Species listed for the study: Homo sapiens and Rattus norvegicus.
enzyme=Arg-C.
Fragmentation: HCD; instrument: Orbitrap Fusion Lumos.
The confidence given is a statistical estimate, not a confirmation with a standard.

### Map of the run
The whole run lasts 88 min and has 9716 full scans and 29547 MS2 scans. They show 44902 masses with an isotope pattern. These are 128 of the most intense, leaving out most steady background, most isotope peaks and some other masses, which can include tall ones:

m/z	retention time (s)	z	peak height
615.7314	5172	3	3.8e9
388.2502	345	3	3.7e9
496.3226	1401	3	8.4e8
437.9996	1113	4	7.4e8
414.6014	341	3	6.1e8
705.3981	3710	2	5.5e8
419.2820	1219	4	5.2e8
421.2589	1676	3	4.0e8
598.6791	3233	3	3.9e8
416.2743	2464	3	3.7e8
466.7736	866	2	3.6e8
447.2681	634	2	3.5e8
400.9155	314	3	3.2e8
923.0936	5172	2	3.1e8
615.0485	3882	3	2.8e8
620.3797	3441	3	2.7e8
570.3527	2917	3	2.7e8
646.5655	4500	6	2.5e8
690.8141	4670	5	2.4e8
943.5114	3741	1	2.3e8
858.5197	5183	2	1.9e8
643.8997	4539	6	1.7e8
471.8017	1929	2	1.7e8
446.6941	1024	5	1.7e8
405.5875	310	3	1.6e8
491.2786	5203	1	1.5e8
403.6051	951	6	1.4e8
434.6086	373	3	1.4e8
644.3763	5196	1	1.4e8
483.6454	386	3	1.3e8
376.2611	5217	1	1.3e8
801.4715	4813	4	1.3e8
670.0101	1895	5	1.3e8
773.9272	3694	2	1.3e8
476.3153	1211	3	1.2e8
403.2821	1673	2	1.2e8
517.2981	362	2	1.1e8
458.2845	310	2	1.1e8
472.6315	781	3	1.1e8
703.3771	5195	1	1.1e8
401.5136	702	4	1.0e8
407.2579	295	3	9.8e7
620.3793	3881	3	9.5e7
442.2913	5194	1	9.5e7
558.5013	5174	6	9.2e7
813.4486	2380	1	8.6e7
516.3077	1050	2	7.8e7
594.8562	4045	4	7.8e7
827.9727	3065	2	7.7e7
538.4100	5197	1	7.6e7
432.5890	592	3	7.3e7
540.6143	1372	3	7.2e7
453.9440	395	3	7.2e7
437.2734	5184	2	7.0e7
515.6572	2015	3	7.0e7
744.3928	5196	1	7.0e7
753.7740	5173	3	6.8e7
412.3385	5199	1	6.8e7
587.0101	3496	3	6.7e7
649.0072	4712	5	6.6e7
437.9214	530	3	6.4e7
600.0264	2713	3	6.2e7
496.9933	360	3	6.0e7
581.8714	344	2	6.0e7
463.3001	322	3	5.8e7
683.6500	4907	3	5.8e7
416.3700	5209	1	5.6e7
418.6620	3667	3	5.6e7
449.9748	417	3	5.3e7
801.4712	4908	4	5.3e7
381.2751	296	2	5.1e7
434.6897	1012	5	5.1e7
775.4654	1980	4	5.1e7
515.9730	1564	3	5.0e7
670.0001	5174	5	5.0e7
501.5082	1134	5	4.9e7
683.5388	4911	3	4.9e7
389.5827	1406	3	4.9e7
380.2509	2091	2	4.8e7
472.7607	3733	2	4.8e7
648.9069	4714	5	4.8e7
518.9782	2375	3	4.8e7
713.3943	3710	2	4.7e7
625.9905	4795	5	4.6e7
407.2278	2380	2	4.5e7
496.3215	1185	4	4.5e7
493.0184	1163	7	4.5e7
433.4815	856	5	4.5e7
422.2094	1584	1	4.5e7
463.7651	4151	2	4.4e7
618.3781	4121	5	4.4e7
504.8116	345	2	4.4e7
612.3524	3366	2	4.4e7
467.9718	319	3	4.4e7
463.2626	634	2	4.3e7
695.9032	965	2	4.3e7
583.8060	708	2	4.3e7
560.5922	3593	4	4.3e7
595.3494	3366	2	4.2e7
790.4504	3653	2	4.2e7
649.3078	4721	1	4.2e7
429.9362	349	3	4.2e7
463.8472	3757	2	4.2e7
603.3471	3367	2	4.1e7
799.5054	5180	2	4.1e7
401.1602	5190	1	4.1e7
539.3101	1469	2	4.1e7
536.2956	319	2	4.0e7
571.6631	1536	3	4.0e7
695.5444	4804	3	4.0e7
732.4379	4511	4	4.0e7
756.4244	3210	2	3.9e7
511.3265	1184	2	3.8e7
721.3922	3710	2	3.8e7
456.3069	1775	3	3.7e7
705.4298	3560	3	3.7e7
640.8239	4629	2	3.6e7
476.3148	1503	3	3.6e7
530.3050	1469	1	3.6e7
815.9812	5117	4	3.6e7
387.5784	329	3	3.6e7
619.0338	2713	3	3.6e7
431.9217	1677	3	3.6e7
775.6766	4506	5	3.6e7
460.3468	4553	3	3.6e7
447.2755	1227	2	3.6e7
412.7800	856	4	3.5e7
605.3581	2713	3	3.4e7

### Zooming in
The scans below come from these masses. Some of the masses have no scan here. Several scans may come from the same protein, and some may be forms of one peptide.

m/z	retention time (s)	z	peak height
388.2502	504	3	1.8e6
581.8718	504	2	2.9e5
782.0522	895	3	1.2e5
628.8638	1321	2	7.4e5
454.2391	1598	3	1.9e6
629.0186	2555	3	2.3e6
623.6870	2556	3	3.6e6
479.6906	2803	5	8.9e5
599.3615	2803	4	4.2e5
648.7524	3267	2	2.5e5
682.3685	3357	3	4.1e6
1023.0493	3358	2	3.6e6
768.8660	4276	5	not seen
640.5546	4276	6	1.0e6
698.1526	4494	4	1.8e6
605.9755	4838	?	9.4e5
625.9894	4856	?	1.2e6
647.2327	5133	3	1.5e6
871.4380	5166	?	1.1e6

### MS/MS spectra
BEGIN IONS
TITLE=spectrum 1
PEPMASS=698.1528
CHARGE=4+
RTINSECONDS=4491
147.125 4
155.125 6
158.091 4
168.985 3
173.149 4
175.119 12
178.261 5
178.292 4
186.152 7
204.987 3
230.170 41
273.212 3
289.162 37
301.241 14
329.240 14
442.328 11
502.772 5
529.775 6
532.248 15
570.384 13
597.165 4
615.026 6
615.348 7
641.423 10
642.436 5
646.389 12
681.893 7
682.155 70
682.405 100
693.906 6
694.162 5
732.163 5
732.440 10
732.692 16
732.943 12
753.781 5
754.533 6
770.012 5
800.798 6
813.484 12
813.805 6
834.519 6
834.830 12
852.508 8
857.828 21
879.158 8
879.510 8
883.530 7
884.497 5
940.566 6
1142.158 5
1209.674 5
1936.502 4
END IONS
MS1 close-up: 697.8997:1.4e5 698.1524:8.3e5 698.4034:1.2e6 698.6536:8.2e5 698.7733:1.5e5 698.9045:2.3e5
Potential peptides:
* (+229.16)-VLQALEGLK(+229.16)M(+15.99)VEK(+229.16)DQDGGR - 99%
From: Small ribosomal subunit protein eS19 (RPS19, P39019, Homo sapiens)
Fragment matches: y1-NH3 at 158.09, y1 at 175.12, whole tag at 230.17, y3 at 289.16, a1 at 301.24, b1 at 329.24, b2 at 442.33, y7++ at 502.77, y5 at 532.25, b3 at 570.38, b4 at 641.42, p-CH4SO++++ at 682.16, p-CH4SO++++ iso1 at 682.41, p-NH3++++ at 693.91, p-NH3++++ iso1 at 694.16, b6 at 883.53, b7 at 940.57

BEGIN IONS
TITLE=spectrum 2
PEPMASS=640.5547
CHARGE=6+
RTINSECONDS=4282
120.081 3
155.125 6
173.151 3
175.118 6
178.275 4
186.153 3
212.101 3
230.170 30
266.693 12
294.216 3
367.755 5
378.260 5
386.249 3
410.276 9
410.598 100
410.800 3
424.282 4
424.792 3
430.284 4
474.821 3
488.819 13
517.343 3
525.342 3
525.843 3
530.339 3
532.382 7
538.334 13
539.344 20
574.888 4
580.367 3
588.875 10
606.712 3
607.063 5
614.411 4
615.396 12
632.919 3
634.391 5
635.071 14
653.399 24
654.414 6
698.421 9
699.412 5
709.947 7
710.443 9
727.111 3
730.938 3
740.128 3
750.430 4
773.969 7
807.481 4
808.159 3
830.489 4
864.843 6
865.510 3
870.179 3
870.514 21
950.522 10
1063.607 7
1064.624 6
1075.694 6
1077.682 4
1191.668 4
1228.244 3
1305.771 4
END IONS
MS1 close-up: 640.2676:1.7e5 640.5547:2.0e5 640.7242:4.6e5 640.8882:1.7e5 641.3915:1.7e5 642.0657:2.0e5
Potential peptides:
* (+229.16)-K(+229.16)FLETVELQISLK(+229.16)NYDPQK(+229.16)DK(+229.16)R - 99%
From: Large ribosomal subunit protein uL1 (RPL10A, P62906, Homo sapiens)
Fragment matches: Imm-F at 120.08, y1 at 175.12, whole tag at 230.17, y2++ at 266.69, b1++ at 294.22, b2++ at 367.76, y6+++ at 410.60, b4++ at 488.82, b5-H2O++ at 530.34, y2 at 532.38, b5++ at 539.34, b6-NH3++ at 580.37, b6++ at 588.88, y6++ at 615.40, b7++ at 653.40, b8++ at 709.95, b8++ iso1 at 710.44, y12+++ at 727.11, b9++ at 773.97, y14+++ at 807.48, b11-NH3++ at 865.51, b16+++ at 870.51, b19+++ at 1064.62, b5 at 1077.68, b7 at 1305.77

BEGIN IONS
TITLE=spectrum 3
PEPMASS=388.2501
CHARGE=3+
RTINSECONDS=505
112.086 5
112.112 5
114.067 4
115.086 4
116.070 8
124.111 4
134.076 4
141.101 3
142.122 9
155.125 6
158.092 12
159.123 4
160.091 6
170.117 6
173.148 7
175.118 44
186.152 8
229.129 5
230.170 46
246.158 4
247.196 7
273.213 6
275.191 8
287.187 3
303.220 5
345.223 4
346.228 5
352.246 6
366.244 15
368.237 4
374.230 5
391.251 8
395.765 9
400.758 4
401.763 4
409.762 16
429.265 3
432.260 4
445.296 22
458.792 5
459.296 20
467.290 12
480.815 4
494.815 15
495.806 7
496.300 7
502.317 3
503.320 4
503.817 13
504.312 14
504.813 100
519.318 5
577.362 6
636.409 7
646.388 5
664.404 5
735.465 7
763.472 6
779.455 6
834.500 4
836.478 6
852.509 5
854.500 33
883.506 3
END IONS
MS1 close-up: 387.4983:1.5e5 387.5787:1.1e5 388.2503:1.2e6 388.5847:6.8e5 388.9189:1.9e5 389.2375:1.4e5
Potential peptides:
* (+229.16)-GSK(+229.16)SVAR - 99%
From: Small ribosomal subunit protein eS19 (RPS19, P39019, Homo sapiens)
Fragment matches: Imm-R-NH3 at 112.09, y1-NH3 at 158.09, y1 at 175.12, y2-NH3 at 229.13, whole tag at 230.17, y2 at 246.16, b1 at 287.19, y3 at 345.22, a2 at 346.23, b3++ at 366.24, b2 at 374.23, b4-H2O++ at 400.76, b4++ at 409.76, y4 at 432.26, b5++ at 459.30, b6++ at 494.82

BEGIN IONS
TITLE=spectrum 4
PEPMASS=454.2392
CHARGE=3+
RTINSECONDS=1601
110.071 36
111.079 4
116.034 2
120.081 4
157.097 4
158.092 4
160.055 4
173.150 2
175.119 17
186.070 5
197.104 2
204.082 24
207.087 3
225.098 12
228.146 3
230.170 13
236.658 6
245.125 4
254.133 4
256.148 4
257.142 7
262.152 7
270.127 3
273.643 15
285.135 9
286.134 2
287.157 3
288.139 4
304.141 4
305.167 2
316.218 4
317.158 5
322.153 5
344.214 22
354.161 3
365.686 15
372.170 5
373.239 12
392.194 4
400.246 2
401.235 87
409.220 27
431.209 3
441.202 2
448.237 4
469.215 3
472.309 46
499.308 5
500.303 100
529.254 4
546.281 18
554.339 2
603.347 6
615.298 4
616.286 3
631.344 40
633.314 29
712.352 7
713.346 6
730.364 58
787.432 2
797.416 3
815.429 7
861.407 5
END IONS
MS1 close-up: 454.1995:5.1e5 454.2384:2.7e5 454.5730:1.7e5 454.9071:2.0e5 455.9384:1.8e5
Potential peptides:
* (+229.16)-NGVMPSHFSR - 99%
From: Small ribosomal subunit protein eS19 (RPS19, P39019, Homo sapiens)
Fragment matches: Imm-H at 110.07, Imm-F at 120.08, int. GV at 157.10, y1-NH3 at 158.09, y1 at 175.12, int. SH-CO at 197.10, int. SH-H2O at 207.09, int. SH at 225.10, whole tag at 230.17, y2-NH3 at 245.13, int. HF-CO at 257.14, y2 at 262.15, y4++ at 273.64, int. HF at 285.14, int. GVM at 288.14, int. PSH-H2O at 304.14, a1 at 316.22, y5++ at 317.16, int. PSH at 322.15, b1 at 344.21, y6++ at 365.69, int. SHF at 372.17, a2 at 373.24, y3-NH3 at 392.19, b2 at 401.24, y3 at 409.22, y7++ at 431.21, p-H2O+++ at 448.24, a3 at 472.31, b3 at 500.30, y4-NH3 at 529.25, y4 at 546.28, a4 at 603.35, y5-H2O at 615.30, y5-NH3 at 616.29, b4 at 631.34, y5 at 633.31, y6-H2O at 712.35, y6 at 730.36, a6 at 787.43, b6-H2O at 797.42, b6 at 815.43, y7 at 861.41

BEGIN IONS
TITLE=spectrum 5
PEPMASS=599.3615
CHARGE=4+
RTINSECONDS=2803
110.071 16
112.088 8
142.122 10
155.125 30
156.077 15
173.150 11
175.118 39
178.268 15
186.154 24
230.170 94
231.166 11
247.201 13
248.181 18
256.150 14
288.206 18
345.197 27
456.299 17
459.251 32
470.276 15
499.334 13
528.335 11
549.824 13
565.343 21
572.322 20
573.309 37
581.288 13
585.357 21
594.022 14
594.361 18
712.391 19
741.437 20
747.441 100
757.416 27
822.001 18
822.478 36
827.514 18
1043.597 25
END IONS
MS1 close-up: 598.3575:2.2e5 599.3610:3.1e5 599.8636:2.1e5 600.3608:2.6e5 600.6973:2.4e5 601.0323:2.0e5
Potential peptides:
* (+229.16)-DLDRIAGQVAAANK(+229.16)K(+229.16)H - 90%
From: Small ribosomal subunit protein eS19 (RPS19, P39019, Homo sapiens)
Fragment matches: Imm-H at 110.07, Imm-R-NH3 at 112.09, y1 at 156.08, whole tag at 230.17, b1 at 345.20, y5++ at 528.34, b3 at 573.31, b4-NH3 at 712.39, y10++ at 741.44

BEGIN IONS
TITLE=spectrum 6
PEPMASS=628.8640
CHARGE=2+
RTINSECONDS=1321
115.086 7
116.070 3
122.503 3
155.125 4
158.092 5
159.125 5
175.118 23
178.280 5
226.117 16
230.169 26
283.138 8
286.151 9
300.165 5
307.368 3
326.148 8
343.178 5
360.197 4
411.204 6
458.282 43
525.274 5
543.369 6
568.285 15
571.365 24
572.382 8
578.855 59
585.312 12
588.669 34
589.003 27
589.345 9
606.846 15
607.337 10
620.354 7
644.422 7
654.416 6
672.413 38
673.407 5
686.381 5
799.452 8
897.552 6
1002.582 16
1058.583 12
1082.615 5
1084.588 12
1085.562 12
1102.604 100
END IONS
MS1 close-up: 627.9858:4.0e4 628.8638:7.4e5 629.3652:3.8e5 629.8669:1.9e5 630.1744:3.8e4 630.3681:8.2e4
Potential peptides:
* (+229.16)-K(+100.02)LTPQGQR - 90%
From: Small ribosomal subunit protein eS19 (RPS19, P39019, Homo sapiens)
Fragment matches: y1-NH3 at 158.09, y1 at 175.12, whole tag at 230.17, int. PQG at 283.14, y2-NH3 at 286.15, y3-NH3 at 343.18, y3 at 360.20, b1 at 458.28, a2 at 543.37, y5-NH3 at 568.29, b2 at 571.37, y5 at 585.31, p-NH3++ at 620.35, a3 at 644.42, b3 at 672.41, y7 at 799.45, b7 at 1082.62

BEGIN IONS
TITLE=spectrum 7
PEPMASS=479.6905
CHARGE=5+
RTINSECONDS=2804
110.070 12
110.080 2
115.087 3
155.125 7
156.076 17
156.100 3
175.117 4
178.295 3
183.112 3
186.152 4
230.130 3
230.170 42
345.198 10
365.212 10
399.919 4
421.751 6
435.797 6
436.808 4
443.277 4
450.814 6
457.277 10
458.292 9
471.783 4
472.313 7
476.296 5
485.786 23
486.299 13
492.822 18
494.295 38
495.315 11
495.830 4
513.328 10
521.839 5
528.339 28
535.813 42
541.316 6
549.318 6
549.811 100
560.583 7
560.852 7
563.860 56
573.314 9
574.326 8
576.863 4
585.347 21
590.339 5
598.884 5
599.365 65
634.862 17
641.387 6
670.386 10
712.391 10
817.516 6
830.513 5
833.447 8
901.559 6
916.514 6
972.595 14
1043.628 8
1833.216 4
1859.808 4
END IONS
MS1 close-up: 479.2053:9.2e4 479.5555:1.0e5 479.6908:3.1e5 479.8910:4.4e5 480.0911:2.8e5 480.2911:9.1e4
Same neutral mass as scan 5, at another charge and at about the same time. Recurring here: that scan's b1, b3, y1 and y5++.
Potential peptides:
* (+229.16)-DLDRIAGQVAAANK(+229.16)K(+229.16)H - 99%
From: Small ribosomal subunit protein eS19 (RPS19, P39019, Homo sapiens)
Fragment matches: Imm-H at 110.07, y1 at 156.08, whole tag at 230.17, b1 at 345.20, b4++ at 365.21, y7+++ at 399.92, b5++ at 421.75, y3++ at 435.80, b6++ at 457.28, b7++ at 485.79, y4++ at 492.82, y2 at 513.33, y5++ at 528.34, b8++ at 549.81, y6++ at 563.86, b3 at 573.31, b9-H2O++ at 590.34, p++++ at 599.37, b10++ at 634.86, b11++ at 670.39, b4-NH3 at 712.39

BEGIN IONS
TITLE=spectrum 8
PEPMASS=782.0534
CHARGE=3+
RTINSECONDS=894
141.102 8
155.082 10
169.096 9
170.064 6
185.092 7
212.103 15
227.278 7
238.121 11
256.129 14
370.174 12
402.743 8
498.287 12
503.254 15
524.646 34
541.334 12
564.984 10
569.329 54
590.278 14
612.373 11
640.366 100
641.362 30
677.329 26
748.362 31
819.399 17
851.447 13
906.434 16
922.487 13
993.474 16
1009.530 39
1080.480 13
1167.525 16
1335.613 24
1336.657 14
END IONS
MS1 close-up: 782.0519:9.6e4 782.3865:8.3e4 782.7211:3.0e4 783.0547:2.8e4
Potential peptides:
* (+229.16)-GGPGAAPGGASPASSSSAASSPSSGR - 99%
From: Krueppel-like factor 16 (KLF16, Q9BXK1, Homo sapiens)
Fragment matches: int. AP-CO at 141.10, int. GP at 155.08, int. AP at 169.10, int. SP at 185.09, int. GPG at 212.10, int. ASP-H2O at 238.12, int. ASP at 256.13, int. PGGAS at 370.17, b4 at 498.29, y5 at 503.25, a5 at 541.33, b5 at 569.33, y6 at 590.28, b6 at 640.37, y7 at 677.33, y8 at 748.36, y9 at 819.40, b9 at 851.45, y10 at 906.43, b10 at 922.49, y11 at 993.47, b11 at 1009.53, y12 at 1080.48, y13 at 1167.53, y15 at 1335.61

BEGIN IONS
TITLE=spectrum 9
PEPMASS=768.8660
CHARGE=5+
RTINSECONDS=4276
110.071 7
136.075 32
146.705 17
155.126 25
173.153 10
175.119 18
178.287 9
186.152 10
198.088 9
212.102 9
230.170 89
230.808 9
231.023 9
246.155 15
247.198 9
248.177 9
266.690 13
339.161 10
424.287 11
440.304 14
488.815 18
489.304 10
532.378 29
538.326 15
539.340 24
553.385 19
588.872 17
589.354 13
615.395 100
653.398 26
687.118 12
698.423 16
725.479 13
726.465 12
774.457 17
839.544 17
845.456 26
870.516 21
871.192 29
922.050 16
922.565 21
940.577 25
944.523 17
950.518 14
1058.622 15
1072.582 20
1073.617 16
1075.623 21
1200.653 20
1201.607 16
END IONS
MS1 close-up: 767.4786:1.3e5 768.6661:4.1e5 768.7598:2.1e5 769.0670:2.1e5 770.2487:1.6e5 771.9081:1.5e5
Potential peptides:
* (+229.16)-K(+229.16)FLETVELQISLK(+229.16)NYDPQK(+229.16)DK(+229.16)R picked at isotope +2 - 90%
From: Large ribosomal subunit protein uL1 (RPL10A, P62906, Homo sapiens)
Fragment matches: Imm-Y at 136.08, y1 at 175.12, whole tag at 230.17, y2++ at 266.69, b3++ at 424.29, b4++ at 488.82, y2 at 532.38, b5++ at 539.34, b6++ at 588.87, y6++ at 615.40, b7++ at 653.40, b16+++ at 870.52, b12-NH3++ at 922.05

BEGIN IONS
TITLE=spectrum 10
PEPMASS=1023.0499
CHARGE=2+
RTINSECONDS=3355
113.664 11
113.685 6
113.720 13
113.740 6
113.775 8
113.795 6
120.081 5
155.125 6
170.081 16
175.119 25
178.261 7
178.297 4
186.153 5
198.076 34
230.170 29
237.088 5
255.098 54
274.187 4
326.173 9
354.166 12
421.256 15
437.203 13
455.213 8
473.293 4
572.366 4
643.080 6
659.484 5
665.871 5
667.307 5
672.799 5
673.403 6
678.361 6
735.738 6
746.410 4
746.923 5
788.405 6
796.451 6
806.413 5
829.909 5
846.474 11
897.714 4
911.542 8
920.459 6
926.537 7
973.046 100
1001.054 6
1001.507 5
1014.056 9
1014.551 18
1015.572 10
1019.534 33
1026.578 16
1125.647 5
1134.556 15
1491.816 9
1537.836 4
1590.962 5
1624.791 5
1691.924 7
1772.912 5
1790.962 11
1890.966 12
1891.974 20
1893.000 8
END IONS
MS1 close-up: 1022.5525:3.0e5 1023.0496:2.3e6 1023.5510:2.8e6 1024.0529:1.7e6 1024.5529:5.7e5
Potential peptides:
* (+229.16)-PGVTVK(+100.02)DVNQQEFVR - 85%
From: Small ribosomal subunit protein eS19 (RPS19, P39019, Homo sapiens)
Fragment matches: Imm-F at 120.08, y1 at 175.12, whole tag at 230.17, y2 at 274.19, y3 at 421.26, y5 at 678.36, y6-H2O at 788.41, y6 at 806.41, b6 at 911.54, y7 at 920.46, y8-H2O at 1001.51, p-H2O++ at 1014.06, p-NH3++ at 1014.55, y8 at 1019.53, b7 at 1026.58, b8 at 1125.65, y9 at 1134.56

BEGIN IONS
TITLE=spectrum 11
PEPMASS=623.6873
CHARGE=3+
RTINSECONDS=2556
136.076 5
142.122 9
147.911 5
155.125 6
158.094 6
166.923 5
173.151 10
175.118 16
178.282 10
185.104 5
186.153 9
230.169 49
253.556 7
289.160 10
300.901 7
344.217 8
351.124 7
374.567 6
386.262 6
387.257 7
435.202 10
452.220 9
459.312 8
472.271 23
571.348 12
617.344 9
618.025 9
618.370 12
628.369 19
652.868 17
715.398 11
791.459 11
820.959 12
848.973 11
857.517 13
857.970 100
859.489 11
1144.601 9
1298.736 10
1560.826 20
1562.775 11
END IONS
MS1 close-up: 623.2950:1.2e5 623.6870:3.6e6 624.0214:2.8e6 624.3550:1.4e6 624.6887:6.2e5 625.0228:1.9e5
Potential peptides:
* (+229.16)-GGAGVGSMTK(+229.16)IYGGR - 99%
From: Small ribosomal subunit protein eS19 (RPS19, P39019, Homo sapiens)
Fragment matches: Imm-Y at 136.08, y1-NH3 at 158.09, y1 at 175.12, whole tag at 230.17, y3 at 289.16, b2 at 344.22, a3 at 387.26, y4-NH3 at 435.20, y4 at 452.22, b4 at 472.27, b5 at 571.35, b6 at 628.37, b10++ at 652.87, b7 at 715.40

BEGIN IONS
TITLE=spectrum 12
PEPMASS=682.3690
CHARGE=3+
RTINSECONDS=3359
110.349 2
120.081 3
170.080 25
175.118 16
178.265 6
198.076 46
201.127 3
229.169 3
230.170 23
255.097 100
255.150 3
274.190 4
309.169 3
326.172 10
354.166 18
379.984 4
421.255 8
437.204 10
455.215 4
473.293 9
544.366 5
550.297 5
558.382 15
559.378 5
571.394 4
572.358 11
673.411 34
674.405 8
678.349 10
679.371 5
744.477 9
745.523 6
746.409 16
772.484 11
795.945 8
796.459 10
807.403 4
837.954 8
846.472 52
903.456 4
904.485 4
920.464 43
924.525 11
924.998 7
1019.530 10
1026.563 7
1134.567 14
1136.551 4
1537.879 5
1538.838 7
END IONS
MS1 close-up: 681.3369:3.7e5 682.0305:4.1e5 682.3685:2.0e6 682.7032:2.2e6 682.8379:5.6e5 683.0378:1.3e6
Same neutral mass as scan 10, in a different charge state and at about the same time. The peaks in common include that scan's b7, y1, y2, y3, y5, y7, y8 and y9.
Potential peptides:
* (+229.16)-PGVTVK(+100.02)DVNQQEFVR - 90%
From: Small ribosomal subunit protein eS19 (RPS19, P39019, Homo sapiens)
Fragment matches: Imm-F at 120.08, y1 at 175.12, whole tag at 230.17, y2 at 274.19, y3 at 421.26, y4 at 550.30, y5 at 678.35, y7 at 920.46, y8 at 1019.53, b7 at 1026.56, y9 at 1134.57

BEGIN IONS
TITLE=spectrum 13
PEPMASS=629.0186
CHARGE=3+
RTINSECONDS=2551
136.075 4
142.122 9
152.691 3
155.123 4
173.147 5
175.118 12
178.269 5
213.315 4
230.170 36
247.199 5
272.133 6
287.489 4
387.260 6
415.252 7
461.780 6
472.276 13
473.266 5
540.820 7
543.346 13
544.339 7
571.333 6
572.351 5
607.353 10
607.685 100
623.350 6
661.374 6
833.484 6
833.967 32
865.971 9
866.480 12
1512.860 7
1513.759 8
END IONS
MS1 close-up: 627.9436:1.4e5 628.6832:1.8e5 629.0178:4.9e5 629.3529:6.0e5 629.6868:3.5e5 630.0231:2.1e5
Potential peptides:
* (+229.16)-GGAGVGSM(+15.99)TK(+229.16)IYGGR - 90%
From: Small ribosomal subunit protein eS19 (RPS19, P39019, Homo sapiens)
Fragment matches: Imm-Y at 136.08, y1 at 175.12, whole tag at 230.17, y3-NH3 at 272.13, a3 at 387.26, b3 at 415.25, y6++ at 461.78, b4 at 472.28, a5 at 543.35, b5 at 571.33, p-CH4SO+++ at 607.69, p-NH3+++ at 623.35

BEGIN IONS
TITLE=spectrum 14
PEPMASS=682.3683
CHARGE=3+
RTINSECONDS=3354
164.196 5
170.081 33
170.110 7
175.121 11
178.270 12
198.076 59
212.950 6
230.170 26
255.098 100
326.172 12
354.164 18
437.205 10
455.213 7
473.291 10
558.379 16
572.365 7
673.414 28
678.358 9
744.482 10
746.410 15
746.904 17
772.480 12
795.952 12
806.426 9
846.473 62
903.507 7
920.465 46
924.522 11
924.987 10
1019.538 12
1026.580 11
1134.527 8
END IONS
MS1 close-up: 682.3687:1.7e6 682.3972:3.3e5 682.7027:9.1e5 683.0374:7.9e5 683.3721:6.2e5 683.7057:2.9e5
Potential peptides:
* (+229.16)-PGVTVK(+100.02)DVNQQEFVR - 40%
From: Small ribosomal subunit protein eS19 (RPS19, P39019, Homo sapiens), if the peptide is right
Fragment matches: y1 at 175.12, y6 at 806.43, y7 at 920.47, y8 at 1019.54, b7 at 1026.58

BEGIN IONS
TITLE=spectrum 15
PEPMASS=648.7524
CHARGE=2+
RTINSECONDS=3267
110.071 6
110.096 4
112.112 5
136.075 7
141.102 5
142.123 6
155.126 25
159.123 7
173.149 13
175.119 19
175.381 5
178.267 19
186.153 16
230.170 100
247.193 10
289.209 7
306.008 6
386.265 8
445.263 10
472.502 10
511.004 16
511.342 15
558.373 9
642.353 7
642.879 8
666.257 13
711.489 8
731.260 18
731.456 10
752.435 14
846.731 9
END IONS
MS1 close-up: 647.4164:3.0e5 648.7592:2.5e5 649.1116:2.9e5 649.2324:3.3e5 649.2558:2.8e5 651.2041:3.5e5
Potential peptides: not identified

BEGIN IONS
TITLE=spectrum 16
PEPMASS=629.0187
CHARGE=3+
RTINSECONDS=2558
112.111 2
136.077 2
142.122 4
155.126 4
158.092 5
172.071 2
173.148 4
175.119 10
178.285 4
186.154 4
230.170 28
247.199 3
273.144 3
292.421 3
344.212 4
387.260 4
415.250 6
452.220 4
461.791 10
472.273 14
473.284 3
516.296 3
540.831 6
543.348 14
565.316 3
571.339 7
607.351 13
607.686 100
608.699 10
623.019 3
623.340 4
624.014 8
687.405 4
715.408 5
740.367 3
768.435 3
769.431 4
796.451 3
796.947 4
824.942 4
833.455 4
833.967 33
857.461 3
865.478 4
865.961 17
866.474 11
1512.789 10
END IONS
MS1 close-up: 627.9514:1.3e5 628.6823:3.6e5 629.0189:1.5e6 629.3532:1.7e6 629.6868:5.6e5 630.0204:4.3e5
Same precursor as scan 13 and at about the same time. Shared peaks include scan 13's b3, b4, b5, y1 and y6++.
Potential peptides:
* (+229.16)-GGAGVGSM(+15.99)TK(+229.16)IYGGR - 99%
From: Small ribosomal subunit protein eS19 (RPS19, P39019, Homo sapiens)
Fragment matches: Imm-Y at 136.08, y1-NH3 at 158.09, y1 at 175.12, whole tag at 230.17, b2 at 344.21, a3 at 387.26, b3 at 415.25, y4 at 452.22, y6++ at 461.79, b4 at 472.27, a5 at 543.35, y5 at 565.32, b5 at 571.34, p-CH4SO+++ at 607.69, p-H2O+++ at 623.02, p-NH3+++ at 623.34

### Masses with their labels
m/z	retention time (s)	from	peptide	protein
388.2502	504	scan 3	(+229.16)-GSK(+229.16)SVAR	RPS19
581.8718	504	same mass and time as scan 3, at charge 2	(+229.16)-GSK(+229.16)SVAR	RPS19
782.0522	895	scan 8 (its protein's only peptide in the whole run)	(+229.16)-GGPGAAPGGASPASSSSAASSPSSGR	KLF16 (rests on one peptide)
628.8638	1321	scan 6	(+229.16)-K(+100.02)LTPQGQR	RPS19
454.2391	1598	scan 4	(+229.16)-NGVMPSHFSR	RPS19
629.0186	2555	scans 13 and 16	(+229.16)-GGAGVGSM(+15.99)TK(+229.16)IYGGR	RPS19
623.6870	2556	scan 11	(+229.16)-GGAGVGSMTK(+229.16)IYGGR	RPS19
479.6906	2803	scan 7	(+229.16)-DLDRIAGQVAAANK(+229.16)K(+229.16)H	RPS19
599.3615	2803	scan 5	(+229.16)-DLDRIAGQVAAANK(+229.16)K(+229.16)H	RPS19
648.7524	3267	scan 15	unknown	-
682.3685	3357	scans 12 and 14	(+229.16)-PGVTVK(+100.02)DVNQQEFVR	RPS19
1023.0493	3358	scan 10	(+229.16)-PGVTVK(+100.02)DVNQQEFVR	RPS19
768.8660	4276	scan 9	(+229.16)-K(+229.16)FLETVELQISLK(+229.16)NYDPQK(+229.16)DK(+229.16)R picked at isotope +2	RPL10A
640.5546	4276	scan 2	(+229.16)-K(+229.16)FLETVELQISLK(+229.16)NYDPQK(+229.16)DK(+229.16)R	RPL10A
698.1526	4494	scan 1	(+229.16)-VLQALEGLK(+229.16)M(+15.99)VEK(+229.16)DQDGGR	RPS19
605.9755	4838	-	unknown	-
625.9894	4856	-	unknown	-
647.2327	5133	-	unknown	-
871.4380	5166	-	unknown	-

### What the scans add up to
- Scans 1, 3, 4, 5, 6, 7, 10, 11, 12, 13 and 16: 7 peptides of Small ribosomal subunit protein eS19 (RPS19, P39019, Homo sapiens). These scans cover residues 2-16, 68-82, 85-101 and 103-145 of its 145 residues. Scan 14 may belong here too.